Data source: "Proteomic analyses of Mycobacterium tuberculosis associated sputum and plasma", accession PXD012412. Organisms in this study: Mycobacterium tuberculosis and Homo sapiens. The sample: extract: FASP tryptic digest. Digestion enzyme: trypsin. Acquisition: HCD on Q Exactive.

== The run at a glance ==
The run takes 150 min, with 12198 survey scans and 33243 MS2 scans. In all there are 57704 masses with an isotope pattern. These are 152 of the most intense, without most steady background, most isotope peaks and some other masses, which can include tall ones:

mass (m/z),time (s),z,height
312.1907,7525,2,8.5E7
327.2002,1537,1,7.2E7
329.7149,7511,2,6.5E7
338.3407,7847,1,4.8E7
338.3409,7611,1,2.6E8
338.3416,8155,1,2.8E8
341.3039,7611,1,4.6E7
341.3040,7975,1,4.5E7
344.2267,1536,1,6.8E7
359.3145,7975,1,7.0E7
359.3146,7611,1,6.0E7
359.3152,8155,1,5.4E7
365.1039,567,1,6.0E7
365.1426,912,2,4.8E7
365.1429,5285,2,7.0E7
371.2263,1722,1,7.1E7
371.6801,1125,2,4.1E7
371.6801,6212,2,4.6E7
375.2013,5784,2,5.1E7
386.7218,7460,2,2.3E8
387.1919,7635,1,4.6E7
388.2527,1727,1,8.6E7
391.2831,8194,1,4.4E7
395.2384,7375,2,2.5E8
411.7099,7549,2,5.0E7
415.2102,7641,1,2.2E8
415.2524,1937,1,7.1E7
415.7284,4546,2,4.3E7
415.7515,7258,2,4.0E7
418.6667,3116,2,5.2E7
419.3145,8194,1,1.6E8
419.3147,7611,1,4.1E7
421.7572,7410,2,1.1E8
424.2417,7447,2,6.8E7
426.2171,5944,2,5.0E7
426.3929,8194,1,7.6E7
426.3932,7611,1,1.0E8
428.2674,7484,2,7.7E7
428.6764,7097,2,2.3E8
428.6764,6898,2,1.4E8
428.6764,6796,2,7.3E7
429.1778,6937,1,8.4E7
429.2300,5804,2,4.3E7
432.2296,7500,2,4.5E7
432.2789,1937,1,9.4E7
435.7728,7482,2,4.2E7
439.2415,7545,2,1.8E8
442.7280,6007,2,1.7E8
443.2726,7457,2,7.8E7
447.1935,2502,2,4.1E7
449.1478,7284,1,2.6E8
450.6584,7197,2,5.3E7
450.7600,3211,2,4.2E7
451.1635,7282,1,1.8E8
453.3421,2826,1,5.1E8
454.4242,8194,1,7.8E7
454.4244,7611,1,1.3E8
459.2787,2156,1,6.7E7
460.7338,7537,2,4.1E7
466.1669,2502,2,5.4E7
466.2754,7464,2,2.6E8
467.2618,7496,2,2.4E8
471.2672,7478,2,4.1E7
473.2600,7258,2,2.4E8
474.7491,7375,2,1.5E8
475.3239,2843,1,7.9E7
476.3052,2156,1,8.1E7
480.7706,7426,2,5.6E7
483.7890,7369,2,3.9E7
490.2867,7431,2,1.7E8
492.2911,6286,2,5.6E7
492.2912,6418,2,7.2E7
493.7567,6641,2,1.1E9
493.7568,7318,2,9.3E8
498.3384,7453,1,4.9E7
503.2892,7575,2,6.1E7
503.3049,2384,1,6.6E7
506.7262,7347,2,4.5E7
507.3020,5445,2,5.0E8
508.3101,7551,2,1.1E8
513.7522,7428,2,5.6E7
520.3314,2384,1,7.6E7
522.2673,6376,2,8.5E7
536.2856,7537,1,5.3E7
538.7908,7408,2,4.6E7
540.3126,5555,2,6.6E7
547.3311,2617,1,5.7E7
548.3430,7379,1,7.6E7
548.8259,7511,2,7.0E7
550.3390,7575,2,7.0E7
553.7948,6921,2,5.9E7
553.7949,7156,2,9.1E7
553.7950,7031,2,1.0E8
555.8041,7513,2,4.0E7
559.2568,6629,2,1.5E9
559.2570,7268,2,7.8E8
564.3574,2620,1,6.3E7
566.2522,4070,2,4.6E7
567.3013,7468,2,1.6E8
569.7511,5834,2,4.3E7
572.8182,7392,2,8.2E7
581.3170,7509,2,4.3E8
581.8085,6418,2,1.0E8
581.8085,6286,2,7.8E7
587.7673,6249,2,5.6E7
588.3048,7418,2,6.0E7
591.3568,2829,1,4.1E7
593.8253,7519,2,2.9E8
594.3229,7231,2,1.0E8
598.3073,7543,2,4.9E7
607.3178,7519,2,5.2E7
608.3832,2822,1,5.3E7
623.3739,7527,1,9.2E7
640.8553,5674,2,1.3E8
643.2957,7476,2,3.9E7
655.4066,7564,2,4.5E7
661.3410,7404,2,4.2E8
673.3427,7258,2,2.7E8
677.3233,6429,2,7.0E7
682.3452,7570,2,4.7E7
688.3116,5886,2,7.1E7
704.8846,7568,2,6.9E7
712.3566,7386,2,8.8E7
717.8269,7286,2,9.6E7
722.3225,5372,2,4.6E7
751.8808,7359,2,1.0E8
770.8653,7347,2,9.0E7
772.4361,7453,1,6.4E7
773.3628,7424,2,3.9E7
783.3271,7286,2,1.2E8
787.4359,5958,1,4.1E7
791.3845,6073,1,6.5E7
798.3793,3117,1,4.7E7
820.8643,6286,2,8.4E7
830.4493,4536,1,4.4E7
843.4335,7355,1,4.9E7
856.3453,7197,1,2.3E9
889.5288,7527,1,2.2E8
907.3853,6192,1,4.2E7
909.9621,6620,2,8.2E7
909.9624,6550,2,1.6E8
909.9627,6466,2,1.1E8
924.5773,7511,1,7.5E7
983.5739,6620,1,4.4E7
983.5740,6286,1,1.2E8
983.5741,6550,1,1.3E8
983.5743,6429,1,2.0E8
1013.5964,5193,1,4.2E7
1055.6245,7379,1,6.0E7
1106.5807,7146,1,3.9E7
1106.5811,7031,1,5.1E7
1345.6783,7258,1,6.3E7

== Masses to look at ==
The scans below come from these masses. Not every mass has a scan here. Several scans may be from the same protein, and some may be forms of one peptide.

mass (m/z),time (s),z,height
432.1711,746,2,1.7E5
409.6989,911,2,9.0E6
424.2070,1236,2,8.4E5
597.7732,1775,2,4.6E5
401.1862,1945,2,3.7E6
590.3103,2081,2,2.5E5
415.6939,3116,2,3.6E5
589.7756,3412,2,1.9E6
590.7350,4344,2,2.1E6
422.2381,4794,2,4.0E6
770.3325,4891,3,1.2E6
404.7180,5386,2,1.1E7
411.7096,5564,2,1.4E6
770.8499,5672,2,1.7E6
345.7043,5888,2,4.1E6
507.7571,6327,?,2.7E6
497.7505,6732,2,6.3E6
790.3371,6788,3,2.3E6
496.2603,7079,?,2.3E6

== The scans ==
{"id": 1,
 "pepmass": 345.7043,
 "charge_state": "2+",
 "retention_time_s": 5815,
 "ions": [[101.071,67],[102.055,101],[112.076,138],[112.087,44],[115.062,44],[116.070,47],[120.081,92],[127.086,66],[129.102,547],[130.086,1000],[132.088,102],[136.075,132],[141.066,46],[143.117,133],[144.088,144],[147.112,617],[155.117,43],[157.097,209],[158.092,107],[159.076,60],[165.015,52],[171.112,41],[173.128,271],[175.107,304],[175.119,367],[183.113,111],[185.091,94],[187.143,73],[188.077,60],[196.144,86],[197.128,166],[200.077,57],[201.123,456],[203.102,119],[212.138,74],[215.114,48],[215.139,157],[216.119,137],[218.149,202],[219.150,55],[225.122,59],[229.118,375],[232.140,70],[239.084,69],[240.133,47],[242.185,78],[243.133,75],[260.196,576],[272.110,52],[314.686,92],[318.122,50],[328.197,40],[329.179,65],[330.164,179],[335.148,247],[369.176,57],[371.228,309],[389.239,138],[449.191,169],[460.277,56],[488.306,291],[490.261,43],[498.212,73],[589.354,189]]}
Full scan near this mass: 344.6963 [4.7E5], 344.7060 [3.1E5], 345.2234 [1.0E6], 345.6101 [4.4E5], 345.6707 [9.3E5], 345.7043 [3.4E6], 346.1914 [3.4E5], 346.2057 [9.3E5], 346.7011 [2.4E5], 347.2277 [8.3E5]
Peak annotations: no assignments
Call: unknown

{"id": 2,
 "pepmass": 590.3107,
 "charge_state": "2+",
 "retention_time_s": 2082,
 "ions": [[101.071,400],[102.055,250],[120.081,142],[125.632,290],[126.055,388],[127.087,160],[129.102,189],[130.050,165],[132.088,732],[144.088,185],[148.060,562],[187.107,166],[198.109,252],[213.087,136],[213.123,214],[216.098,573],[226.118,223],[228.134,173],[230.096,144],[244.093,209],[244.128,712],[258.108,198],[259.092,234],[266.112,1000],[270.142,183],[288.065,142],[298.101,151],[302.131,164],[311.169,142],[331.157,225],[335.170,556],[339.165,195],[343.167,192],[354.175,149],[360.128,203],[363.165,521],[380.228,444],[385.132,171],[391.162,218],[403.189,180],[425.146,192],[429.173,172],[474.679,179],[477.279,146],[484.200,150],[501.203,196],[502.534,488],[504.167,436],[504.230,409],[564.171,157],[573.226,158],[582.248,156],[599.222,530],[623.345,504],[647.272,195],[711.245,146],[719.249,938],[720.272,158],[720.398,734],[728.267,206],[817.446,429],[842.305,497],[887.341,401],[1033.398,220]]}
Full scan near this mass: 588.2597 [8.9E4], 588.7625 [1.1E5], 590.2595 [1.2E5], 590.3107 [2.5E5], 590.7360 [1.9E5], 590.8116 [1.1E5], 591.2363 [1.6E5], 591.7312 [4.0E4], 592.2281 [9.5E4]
Peak annotations: no assignments
Call: unassigned

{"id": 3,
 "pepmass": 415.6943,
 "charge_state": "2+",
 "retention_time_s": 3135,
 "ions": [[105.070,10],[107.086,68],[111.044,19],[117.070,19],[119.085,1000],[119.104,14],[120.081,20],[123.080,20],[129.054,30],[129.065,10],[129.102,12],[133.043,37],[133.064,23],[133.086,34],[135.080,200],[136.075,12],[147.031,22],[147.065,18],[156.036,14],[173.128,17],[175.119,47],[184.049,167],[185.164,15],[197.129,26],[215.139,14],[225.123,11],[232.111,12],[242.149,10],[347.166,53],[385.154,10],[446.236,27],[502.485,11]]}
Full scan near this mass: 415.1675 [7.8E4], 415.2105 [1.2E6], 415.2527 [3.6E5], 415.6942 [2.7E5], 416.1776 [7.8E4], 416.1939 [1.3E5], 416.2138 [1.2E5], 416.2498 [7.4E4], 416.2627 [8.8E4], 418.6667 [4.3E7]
Peak annotations: Imm-C(cam) (133.043), y1 (175.119), a2 (197.129), b2 (225.123), y3 (347.166), b3 (385.154), y4 (446.236)
Call: (pyro)-QIC(cam)VGDR
Confidence: fairly confident, 90%
Could also be: none found

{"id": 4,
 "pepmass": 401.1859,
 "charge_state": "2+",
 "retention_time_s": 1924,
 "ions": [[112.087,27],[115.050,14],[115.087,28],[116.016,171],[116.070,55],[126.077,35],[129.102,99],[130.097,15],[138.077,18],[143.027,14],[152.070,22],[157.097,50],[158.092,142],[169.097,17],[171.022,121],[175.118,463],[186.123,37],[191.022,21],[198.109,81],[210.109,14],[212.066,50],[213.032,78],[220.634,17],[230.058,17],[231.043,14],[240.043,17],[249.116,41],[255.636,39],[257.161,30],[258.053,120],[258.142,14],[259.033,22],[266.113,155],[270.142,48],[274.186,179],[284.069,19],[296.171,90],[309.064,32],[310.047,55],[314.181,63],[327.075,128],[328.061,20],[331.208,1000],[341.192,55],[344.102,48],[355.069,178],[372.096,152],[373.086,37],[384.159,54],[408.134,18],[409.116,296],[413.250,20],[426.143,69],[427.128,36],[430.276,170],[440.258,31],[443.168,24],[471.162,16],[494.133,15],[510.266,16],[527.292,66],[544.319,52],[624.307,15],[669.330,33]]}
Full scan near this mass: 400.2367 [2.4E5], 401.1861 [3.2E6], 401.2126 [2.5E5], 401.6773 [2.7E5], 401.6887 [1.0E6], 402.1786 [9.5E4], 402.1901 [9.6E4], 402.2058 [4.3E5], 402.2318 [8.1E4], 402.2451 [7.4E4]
Peak annotations: Imm-R-NH3 (112.087), a1 (116.016), int. VG-CO (129.102), int. VG (157.097), y1-NH3 (158.092), y1 (175.118), a2 (230.058), b2-H2O (240.043), y2-NH3 (257.161), b2 (258.053), y2 (274.186), y3-NH3 (314.181), y3 (331.208), a3 (344.102), b3-NH3 (355.069), b3 (372.096), y4-NH3 (413.250), y4 (430.276), a4 (443.168), b4 (471.162), y5-NH3 (527.292), y5 (544.319)
Call: C(pyrocam)NNVGVR
Confidence: leaning, 75%
Could also be: none found

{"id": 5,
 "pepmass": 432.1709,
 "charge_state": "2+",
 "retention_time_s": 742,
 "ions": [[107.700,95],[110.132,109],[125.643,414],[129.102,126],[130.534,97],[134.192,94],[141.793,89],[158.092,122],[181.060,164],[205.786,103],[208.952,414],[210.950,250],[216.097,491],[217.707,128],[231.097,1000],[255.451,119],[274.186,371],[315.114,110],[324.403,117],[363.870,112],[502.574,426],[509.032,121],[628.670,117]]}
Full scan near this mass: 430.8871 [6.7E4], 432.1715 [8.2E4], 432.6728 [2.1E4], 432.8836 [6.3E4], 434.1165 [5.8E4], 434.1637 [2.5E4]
Peak annotations: b2 (216.097), y2 (231.097)
Call: SQQSSDPD
Confidence: tentative, 45%
Could also be: none found

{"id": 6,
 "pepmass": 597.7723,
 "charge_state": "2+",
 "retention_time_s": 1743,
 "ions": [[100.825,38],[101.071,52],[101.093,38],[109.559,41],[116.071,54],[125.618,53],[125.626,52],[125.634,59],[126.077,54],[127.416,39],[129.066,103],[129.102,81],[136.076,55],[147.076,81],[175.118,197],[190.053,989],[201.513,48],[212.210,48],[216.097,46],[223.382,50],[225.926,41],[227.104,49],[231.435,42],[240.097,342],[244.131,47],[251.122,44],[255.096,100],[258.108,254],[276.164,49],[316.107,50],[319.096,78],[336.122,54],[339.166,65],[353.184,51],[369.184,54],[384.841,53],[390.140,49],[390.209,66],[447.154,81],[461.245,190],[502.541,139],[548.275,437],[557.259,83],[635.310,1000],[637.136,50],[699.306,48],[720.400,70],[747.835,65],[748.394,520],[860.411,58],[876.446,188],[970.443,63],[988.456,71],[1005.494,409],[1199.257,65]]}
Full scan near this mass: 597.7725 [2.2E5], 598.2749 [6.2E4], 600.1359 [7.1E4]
Peak annotations: Imm-Q (101.071), y1 (175.118), b1 (190.053), int. NT (216.097), int. EQ-H2O (240.097), b2-CH4SO (255.096), int. EQ (258.108), y2 (276.164), b2 (319.096), y3 (390.209), b3 (447.154), y4 (461.245), y5 (548.275), y6 (635.310), y7 (748.394), y8 (876.446), y9 (1005.494)
Call: (ac)-M(ox)EQLSSANTR
Confidence: confident, 99%
Could also be: none found

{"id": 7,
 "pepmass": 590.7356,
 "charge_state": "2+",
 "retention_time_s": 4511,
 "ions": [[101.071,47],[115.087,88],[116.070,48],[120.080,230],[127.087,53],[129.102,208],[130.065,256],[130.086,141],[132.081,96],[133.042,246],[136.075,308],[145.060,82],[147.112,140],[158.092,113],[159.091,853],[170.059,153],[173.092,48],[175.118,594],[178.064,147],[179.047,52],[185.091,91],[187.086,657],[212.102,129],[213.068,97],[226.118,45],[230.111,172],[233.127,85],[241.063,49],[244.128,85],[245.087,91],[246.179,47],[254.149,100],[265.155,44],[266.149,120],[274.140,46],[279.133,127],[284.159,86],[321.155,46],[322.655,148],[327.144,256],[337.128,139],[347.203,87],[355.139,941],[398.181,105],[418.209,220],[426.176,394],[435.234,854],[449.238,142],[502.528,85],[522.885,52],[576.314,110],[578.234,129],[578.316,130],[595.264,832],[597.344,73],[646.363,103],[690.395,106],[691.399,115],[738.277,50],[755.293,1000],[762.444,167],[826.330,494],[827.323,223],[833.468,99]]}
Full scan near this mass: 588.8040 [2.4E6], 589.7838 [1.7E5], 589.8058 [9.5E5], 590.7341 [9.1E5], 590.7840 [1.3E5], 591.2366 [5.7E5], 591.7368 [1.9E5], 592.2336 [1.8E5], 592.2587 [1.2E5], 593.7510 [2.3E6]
Peak annotations: Imm-Q (101.071), Imm-C(cam) (133.042), Imm-Y (136.075), y1-NH3 (158.092), Imm-W (159.091), y1 (175.118), y2-NH3 (321.155), a3 (327.144), b3-H2O (337.128), b3 (355.139), a4 (398.181), y3-NH3 (418.209), b4 (426.176), y3 (435.234), y4-NH3 (578.234), y4 (595.264), y5 (755.293), y6 (826.330)
Call: (pyro)-QGWAC(cam)C(cam)PYR
Confidence: confident, 99%
Could also be: none found

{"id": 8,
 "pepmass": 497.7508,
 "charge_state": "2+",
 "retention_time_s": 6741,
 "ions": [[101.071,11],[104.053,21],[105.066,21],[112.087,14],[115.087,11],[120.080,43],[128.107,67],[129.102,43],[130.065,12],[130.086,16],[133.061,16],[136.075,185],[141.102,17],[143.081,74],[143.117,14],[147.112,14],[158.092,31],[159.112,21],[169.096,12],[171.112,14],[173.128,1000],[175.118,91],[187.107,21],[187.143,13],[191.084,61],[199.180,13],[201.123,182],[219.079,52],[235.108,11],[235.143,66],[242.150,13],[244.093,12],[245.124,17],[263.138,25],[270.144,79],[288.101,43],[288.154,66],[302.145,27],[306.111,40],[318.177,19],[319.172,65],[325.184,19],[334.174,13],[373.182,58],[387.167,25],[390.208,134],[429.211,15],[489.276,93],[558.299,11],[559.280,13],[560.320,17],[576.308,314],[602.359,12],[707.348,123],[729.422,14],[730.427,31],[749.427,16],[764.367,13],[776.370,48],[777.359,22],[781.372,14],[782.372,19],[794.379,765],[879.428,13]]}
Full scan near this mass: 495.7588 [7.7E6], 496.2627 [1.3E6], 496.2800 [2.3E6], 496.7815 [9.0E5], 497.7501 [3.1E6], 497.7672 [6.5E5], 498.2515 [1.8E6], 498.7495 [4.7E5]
Peak annotations: Imm-M (104.053), Imm-R-NH3 (112.087), int. VA-CO (143.117), y1-NH3 (158.092), int. SV-CO (159.112), int. SV-H2O (169.096), int. VA (171.112), a2 (173.128), y1 (175.118), int. SV (187.107), int. SM-CO (191.084), b2 (201.123), int. SM (219.079), y2-NH3 (245.124), b3-H2O (270.144), int. SMS-H2O (288.101), b3 (288.154), y3-NH3 (302.145), int. SMS (306.111), y3 (319.172), y4-NH3 (373.182), y4 (390.208), y5 (489.276), y6-H2O (558.299), y6-NH3 (559.280), y6 (576.308), y7 (707.348), y8-H2O (776.370), y8-NH3 (777.359), y8 (794.379)
Call: SISMSVAGSR
Confidence: confident, 99%
Could also be: none found

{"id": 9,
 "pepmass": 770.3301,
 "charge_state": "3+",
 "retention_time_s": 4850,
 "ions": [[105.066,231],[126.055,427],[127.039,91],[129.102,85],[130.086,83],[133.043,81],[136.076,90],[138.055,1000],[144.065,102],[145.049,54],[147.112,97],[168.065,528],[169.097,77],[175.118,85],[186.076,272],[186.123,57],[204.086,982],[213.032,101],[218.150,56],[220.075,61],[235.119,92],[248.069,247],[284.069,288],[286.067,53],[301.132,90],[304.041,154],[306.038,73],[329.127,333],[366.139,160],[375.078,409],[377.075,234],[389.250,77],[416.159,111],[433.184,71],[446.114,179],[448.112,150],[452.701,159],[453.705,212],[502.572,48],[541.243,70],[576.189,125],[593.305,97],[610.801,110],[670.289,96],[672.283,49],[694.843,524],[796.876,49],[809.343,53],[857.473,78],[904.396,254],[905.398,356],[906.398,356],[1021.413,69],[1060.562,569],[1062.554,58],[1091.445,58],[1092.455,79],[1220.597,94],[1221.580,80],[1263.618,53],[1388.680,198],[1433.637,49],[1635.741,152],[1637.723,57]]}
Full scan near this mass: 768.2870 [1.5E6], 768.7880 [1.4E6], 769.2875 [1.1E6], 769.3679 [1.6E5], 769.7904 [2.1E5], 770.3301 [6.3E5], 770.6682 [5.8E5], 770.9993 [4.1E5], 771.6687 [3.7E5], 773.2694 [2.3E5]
Peak annotations: no assignments
Call: unidentified

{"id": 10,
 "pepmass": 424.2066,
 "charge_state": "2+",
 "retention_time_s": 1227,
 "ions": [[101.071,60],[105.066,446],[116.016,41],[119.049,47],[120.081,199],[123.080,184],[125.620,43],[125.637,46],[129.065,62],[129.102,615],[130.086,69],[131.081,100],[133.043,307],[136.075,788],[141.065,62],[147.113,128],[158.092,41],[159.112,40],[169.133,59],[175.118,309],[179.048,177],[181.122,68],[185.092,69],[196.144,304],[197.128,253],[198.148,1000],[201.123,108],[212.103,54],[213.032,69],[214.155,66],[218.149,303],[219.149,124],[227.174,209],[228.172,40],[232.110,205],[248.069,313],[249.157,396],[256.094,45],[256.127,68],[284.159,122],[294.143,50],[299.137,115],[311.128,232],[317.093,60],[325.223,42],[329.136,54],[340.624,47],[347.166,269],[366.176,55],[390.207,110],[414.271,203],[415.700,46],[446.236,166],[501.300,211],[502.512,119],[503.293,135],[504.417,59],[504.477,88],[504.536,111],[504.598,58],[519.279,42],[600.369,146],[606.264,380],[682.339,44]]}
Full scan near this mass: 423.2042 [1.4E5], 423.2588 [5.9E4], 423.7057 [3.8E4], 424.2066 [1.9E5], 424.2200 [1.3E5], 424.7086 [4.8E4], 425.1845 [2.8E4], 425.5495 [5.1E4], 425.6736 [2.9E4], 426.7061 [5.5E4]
Relative to scan 3, the neutral mass is about 17.02 Da heavier. Recurring here: that scan's y1, y3 and y4.
Peak annotations: a1 (101.071), Imm-C(cam) (133.043), y1-NH3 (158.092), y1 (175.118), a2 (214.155), y3 (347.166), p-NH3++ (415.700), y4 (446.236), y5 (606.264)
Call: QIC(cam)VGDR
Confidence: fairly confident, 90%
Could also be: none found

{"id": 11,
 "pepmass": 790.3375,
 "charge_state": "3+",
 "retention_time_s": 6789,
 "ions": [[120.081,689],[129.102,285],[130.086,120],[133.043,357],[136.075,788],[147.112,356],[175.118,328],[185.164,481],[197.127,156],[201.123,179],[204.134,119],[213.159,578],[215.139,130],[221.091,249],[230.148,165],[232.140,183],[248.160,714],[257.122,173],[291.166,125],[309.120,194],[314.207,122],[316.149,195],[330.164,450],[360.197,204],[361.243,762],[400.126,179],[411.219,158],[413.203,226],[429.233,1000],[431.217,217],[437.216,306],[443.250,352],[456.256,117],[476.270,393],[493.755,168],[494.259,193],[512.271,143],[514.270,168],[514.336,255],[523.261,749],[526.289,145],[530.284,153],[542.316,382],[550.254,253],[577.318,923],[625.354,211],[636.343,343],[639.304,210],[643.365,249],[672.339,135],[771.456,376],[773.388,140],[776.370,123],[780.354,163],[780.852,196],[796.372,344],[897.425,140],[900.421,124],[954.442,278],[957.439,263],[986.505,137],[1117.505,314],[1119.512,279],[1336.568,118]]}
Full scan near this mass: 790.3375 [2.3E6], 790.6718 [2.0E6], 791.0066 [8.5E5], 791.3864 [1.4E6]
Peak annotations: no assignments
Call: no peptide assigned

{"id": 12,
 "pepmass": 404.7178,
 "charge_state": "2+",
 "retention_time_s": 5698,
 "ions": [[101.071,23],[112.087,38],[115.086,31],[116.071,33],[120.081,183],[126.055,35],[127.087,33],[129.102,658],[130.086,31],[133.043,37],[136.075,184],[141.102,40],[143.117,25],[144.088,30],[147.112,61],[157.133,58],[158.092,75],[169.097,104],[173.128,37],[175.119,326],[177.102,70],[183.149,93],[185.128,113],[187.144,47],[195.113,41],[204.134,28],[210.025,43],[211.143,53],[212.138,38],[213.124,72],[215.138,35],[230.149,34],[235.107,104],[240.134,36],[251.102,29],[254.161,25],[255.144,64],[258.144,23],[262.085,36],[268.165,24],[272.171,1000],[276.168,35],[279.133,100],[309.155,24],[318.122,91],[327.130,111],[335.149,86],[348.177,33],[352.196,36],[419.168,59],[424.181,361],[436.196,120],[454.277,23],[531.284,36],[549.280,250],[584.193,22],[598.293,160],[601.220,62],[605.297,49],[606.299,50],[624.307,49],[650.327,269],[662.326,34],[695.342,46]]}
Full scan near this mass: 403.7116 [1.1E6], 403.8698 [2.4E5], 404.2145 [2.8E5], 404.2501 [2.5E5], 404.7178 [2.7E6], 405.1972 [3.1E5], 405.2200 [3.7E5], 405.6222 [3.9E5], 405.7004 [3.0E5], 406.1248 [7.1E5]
Peak annotations: no assignments
Call: no confident match

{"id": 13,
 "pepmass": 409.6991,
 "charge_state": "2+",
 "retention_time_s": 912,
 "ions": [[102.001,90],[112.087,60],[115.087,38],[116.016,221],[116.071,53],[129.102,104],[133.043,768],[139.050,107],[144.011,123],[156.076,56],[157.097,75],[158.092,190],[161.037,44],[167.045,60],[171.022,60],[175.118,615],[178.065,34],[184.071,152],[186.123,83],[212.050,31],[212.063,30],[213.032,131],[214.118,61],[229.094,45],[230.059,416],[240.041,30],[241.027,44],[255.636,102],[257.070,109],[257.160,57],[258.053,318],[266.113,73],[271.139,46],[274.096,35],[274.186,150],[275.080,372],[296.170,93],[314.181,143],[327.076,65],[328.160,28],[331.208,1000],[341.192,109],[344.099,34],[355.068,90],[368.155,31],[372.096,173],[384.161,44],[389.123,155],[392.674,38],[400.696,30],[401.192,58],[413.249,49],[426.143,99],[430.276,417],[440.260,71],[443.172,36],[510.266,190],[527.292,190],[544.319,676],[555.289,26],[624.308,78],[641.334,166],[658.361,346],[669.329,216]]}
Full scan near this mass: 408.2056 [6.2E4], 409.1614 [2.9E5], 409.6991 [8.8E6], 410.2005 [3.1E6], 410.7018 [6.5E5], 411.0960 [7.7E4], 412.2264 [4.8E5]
Peak annotations: Imm-R-NH3 (112.087), int. VG-CO (129.102), a1 (133.043), int. VG (157.097), y1-NH3 (158.092), y1 (175.118), int. NV-CO (186.123), int. NV (214.118), int. NN (229.094), b2-H2O (257.070), y2-NH3 (257.160), b2-NH3 (258.053), int. NVG (271.139), y2 (274.186), b2 (275.080), y3-NH3 (314.181), int. NNV (328.160), y3 (331.208), b3-NH3 (372.096), b3 (389.123), p-H2O++ (400.696), y4-NH3 (413.249), y4 (430.276), y5-NH3 (527.292), y5 (544.319), y6-NH3 (641.334), y6 (658.361)
Call: C(cam)NNVGVR
Confidence: confident, 99%
Could also be: none found

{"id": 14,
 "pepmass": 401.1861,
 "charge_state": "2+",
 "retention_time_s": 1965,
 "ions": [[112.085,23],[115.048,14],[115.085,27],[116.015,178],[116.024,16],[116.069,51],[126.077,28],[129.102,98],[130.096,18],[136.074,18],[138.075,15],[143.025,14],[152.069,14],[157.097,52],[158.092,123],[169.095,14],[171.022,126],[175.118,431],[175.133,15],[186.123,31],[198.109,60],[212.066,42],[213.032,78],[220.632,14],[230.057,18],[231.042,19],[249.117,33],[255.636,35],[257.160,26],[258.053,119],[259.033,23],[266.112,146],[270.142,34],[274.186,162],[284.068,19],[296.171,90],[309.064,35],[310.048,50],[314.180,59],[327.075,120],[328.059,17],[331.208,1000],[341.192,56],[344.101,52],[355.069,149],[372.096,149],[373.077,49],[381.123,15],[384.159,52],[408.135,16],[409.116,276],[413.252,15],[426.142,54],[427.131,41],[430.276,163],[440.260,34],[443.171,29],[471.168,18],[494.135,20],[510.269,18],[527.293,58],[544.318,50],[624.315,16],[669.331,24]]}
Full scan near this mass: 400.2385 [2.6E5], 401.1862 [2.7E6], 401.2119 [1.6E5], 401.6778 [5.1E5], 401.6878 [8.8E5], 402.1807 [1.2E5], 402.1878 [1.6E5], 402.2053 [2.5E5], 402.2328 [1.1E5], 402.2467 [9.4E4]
Relative to scan 13, this peptide measures about 17.03 Da lighter. The peaks in common include scan 13's y1, y2, y3, y4 and y5. Moved by the same mass: scan 13's b2 to 258.053, b3 to 372.096.
Peak annotations: Imm-R-NH3 (112.085), int. VG-CO (129.102), int. VG (157.097), y1-NH3 (158.092), y1 (175.118), int. N(-nh3)N (212.066), a2 (230.057), y2-NH3 (257.160), b2 (258.053), y2 (274.186), y3-NH3 (314.180), y3 (331.208), a3 (344.101), b3-NH3 (355.069), b3 (372.096), y4-NH3 (413.252), y4 (430.276), a4 (443.171), b4 (471.168), y5-NH3 (527.293), y5 (544.318)
Call: C(cam)N(-nh3)NVGVR
Confidence: tentative, 60%
Could also be: C(cam)NN(-nh3)VGVR - doubtful, 15%

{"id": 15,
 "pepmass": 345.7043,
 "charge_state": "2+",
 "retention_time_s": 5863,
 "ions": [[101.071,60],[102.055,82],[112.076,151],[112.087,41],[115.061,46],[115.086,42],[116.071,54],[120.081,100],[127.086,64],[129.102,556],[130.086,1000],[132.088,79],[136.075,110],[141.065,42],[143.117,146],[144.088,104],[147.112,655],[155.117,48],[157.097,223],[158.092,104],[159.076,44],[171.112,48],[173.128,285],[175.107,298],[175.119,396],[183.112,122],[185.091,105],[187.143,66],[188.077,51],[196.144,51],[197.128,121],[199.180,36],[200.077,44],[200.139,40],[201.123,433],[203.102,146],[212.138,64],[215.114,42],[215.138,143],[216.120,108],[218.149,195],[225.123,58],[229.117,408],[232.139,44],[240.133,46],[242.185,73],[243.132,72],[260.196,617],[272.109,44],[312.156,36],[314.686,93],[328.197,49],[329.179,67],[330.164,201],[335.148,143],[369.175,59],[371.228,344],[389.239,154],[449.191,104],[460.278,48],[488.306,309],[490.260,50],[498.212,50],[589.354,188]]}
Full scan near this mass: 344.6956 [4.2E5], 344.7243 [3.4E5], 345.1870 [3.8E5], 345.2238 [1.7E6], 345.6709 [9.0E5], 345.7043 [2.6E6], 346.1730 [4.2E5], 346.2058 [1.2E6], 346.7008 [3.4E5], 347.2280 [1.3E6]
Peak annotations: no assignments
Call: unidentified

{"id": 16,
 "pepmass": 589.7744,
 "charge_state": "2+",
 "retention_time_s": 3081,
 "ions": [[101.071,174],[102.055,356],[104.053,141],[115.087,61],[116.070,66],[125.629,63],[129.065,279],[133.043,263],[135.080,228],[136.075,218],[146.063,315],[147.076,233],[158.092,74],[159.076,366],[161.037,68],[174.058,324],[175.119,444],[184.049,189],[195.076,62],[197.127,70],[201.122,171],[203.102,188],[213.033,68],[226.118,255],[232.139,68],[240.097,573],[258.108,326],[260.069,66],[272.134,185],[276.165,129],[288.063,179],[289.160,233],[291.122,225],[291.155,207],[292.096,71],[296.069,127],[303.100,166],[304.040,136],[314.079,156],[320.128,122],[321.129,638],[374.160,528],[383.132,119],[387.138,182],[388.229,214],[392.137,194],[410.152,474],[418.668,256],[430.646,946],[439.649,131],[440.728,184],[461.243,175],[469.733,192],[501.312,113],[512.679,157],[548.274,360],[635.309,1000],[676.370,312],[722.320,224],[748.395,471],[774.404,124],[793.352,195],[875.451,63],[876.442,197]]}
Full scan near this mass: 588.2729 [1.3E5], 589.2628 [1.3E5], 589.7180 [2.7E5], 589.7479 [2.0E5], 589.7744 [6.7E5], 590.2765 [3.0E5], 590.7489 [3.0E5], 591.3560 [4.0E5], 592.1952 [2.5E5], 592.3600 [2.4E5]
Against scan 6, the neutral mass is about 16.00 Da lighter. Recurring here: that scan's y1, y2, y4, y5, y6, y7 and y8. Moved by the same mass: scan 6's b1 to 174.058, b2 to 303.100.
Peak annotations: Imm-Q (101.071), Imm-E (102.055), Imm-M (104.053), a1 (146.063), y1-NH3 (158.092), b1 (174.058), y1 (175.119), y2 (276.165), b2 (303.100), y4 (461.243), y5 (548.274), y6 (635.309), y7 (748.395), y8 (876.442)
Call: (ac)-MEQLSSANTR
Confidence: confident, 99%
Could also be: none found

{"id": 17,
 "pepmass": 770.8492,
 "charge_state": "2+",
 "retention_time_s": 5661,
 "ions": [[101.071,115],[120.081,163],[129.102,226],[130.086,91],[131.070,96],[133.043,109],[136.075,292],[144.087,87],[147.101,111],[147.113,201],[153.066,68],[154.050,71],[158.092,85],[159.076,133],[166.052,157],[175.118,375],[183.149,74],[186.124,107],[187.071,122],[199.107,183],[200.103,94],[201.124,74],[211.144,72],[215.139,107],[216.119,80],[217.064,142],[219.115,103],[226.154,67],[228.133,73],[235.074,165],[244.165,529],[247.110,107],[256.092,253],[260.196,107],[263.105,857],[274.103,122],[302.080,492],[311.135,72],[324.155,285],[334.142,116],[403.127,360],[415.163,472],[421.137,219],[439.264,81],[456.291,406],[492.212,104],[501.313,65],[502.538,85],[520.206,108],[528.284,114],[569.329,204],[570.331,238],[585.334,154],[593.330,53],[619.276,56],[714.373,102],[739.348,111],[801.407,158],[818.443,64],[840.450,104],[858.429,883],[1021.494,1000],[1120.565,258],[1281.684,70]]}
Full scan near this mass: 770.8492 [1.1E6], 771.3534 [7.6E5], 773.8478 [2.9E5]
Peak annotations: Imm-Y (136.075), y1-NH3 (158.092), a2 (159.076), y1 (175.118), int. PL-CO (183.149), b2 (187.071), int. PL (211.144), int. SM(ox)-H2O (217.064), int. M(ox)V-CO (219.115), int. SM(ox) (235.074), int. M(ox)V (247.110), b3-H2O (256.092), b3 (274.103), int. SM(ox)V (334.142), b4-H2O (403.127), b4 (421.137), y4-NH3 (439.264), y4 (456.291), a5 (492.212), b5 (520.206), y5 (585.334), y6 (714.373), y7 (801.407), y8 (858.429), y9 (1021.494), y10 (1120.565)
Call: DASM(ox)VYGSEEPLAR
Confidence: confident, 99%
Could also be: none found

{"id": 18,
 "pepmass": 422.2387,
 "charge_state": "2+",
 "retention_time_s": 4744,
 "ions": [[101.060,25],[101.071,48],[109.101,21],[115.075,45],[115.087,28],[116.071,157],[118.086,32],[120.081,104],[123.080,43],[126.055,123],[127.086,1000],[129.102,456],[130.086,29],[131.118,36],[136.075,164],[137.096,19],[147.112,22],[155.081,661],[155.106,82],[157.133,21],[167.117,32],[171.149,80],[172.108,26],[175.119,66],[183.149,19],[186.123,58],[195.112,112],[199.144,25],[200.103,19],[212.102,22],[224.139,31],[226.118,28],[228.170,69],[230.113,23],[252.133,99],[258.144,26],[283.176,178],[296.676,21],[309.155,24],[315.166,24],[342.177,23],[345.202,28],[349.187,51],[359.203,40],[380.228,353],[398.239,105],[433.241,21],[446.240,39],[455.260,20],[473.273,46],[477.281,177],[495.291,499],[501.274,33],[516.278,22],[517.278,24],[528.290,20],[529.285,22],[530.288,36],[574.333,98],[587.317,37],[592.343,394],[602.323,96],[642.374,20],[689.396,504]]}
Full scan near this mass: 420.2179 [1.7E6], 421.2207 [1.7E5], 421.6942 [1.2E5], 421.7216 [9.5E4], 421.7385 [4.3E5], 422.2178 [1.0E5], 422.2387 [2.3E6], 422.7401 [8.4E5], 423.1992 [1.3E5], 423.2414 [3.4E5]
Peak annotations: no assignments
Call: no reliable match

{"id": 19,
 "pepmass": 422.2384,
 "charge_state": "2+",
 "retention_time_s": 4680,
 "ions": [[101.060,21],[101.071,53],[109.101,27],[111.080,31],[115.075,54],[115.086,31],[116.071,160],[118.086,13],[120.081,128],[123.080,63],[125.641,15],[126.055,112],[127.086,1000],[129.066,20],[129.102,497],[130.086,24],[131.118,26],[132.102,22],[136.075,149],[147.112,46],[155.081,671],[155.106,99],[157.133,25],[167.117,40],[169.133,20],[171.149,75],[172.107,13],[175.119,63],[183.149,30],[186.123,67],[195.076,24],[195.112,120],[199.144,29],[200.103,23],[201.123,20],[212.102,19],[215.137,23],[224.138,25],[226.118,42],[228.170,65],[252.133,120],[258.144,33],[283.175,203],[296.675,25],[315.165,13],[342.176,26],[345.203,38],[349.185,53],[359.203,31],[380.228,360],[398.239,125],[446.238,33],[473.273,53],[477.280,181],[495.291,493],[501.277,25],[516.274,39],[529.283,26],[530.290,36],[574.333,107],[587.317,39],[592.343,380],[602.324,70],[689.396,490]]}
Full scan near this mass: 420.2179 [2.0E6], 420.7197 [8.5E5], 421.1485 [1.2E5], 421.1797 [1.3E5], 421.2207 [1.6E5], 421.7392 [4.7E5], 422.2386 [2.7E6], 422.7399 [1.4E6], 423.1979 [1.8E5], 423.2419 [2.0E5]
Peak annotations: no assignments
Call: unidentified

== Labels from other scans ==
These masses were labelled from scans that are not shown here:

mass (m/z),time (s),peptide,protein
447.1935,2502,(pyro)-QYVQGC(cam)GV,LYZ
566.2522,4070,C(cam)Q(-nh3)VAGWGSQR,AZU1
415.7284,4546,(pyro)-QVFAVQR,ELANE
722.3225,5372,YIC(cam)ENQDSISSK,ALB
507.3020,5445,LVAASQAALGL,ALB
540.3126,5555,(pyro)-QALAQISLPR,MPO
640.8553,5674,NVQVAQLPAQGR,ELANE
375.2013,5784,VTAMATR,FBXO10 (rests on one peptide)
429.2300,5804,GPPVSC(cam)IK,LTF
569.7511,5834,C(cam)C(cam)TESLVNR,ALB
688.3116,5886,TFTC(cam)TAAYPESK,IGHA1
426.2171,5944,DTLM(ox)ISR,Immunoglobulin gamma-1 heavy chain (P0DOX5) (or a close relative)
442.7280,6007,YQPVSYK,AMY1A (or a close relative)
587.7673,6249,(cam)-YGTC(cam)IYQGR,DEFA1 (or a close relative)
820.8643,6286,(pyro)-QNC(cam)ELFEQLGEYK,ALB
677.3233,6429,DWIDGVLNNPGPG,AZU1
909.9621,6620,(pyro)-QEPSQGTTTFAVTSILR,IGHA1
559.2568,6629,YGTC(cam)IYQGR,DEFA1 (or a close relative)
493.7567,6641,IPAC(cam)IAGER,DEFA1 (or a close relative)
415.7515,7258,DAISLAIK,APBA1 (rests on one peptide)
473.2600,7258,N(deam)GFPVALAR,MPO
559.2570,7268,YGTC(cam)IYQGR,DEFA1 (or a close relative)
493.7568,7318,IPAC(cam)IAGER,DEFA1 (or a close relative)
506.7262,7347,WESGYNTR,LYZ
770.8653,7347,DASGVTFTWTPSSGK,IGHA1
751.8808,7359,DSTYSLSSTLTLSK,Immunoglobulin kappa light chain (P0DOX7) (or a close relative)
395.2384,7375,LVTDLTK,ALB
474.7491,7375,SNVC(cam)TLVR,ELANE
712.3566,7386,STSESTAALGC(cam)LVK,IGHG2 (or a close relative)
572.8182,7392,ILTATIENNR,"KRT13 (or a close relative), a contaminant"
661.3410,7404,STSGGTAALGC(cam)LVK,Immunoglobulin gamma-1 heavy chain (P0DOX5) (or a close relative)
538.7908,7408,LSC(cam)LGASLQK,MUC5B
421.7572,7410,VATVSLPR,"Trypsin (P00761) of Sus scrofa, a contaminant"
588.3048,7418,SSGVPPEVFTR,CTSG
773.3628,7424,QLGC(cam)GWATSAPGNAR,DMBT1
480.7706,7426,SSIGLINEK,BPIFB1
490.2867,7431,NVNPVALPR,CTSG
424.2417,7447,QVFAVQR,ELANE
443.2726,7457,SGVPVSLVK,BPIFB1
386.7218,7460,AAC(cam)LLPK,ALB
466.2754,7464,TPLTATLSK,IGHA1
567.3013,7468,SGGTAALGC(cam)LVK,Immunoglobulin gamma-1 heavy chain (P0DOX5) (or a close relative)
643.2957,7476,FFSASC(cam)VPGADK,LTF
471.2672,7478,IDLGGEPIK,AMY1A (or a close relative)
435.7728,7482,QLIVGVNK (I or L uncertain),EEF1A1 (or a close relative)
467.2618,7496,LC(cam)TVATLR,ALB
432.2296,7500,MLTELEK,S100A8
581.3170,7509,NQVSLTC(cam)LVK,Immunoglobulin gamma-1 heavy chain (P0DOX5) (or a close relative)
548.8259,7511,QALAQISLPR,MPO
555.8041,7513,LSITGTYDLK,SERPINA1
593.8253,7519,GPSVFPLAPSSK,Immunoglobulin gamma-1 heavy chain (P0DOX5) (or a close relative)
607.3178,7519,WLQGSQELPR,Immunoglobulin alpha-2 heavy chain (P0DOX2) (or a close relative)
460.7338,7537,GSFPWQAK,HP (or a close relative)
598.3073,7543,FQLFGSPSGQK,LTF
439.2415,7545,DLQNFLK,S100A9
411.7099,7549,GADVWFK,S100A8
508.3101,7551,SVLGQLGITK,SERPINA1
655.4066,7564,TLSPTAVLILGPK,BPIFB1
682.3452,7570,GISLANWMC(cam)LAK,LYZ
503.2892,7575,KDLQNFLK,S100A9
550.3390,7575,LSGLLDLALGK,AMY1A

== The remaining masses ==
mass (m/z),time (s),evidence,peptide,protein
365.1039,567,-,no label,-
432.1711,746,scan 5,SQQSSDPD (only a guess),"LTF, if the peptide is right"
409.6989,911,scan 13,C(cam)NNVGVR,AMY1A (or a close relative)
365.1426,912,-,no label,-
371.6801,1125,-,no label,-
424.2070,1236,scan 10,QIC(cam)VGDR,CTSG
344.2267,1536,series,"likely a PEG-type polymer or detergent, one of a series 44.026 Da apart in neutral mass",-
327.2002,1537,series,"likely a PEG-type polymer or detergent, one of a series 44.026 Da apart in neutral mass",-
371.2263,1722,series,"likely a PEG-type polymer or detergent, one of a series 44.026 Da apart in neutral mass",-
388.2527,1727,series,"likely a PEG-type polymer or detergent, one of a series 44.026 Da apart in neutral mass",-
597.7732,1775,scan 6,(ac)-M(ox)EQLSSANTR,SERPINB1
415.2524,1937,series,"likely a PEG-type polymer or detergent, one of a series 44.026 Da apart in neutral mass",-
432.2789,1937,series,"likely a PEG-type polymer or detergent, one of a series 44.026 Da apart in neutral mass",-
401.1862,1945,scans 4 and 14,C(pyrocam)NNVGVR (uncertain),"AMY1A (or a close relative), if the peptide is right"
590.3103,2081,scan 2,no label,-
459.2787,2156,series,"likely a PEG-type polymer or detergent, one of a series 44.026 Da apart in neutral mass",-
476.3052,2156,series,"likely a PEG-type polymer or detergent, one of a series 44.026 Da apart in neutral mass",-
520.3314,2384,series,"likely a PEG-type polymer or detergent, one of a series 44.026 Da apart in neutral mass",-
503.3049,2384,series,"likely a PEG-type polymer or detergent, one of a series 44.026 Da apart in neutral mass",-
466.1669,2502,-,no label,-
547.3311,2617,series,"likely a PEG-type polymer or detergent, one of a series 44.026 Da apart in neutral mass",-
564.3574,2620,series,"likely a PEG-type polymer or detergent, one of a series 44.026 Da apart in neutral mass",-
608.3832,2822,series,"likely a PEG-type polymer or detergent, one of a series 44.026 Da apart in neutral mass",-
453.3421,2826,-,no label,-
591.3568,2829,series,"likely a PEG-type polymer or detergent, one of a series 44.026 Da apart in neutral mass",-
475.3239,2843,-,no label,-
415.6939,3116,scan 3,(pyro)-QIC(cam)VGDR,CTSG
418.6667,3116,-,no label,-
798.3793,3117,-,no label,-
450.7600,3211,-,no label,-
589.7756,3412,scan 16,(ac)-MEQLSSANTR,SERPINB1
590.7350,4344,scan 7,(pyro)-QGWAC(cam)C(cam)PYR,GRN
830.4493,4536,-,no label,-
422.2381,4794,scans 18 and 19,no label,-
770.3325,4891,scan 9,no label,-
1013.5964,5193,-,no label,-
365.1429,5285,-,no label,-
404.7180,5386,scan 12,no label,-
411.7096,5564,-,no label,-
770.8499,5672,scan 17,DASM(ox)VYGSEEPLAR,MPO
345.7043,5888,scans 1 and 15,no label,-
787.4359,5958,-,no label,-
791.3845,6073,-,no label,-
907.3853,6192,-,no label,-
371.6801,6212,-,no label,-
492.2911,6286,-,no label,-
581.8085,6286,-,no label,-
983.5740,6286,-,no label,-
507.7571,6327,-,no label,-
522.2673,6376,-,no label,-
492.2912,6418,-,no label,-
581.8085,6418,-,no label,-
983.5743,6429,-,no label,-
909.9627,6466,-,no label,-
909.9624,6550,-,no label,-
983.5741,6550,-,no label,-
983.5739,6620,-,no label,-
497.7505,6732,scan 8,SISMSVAGSR,"KRT4 (or a close relative), a contaminant"
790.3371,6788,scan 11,no label,-
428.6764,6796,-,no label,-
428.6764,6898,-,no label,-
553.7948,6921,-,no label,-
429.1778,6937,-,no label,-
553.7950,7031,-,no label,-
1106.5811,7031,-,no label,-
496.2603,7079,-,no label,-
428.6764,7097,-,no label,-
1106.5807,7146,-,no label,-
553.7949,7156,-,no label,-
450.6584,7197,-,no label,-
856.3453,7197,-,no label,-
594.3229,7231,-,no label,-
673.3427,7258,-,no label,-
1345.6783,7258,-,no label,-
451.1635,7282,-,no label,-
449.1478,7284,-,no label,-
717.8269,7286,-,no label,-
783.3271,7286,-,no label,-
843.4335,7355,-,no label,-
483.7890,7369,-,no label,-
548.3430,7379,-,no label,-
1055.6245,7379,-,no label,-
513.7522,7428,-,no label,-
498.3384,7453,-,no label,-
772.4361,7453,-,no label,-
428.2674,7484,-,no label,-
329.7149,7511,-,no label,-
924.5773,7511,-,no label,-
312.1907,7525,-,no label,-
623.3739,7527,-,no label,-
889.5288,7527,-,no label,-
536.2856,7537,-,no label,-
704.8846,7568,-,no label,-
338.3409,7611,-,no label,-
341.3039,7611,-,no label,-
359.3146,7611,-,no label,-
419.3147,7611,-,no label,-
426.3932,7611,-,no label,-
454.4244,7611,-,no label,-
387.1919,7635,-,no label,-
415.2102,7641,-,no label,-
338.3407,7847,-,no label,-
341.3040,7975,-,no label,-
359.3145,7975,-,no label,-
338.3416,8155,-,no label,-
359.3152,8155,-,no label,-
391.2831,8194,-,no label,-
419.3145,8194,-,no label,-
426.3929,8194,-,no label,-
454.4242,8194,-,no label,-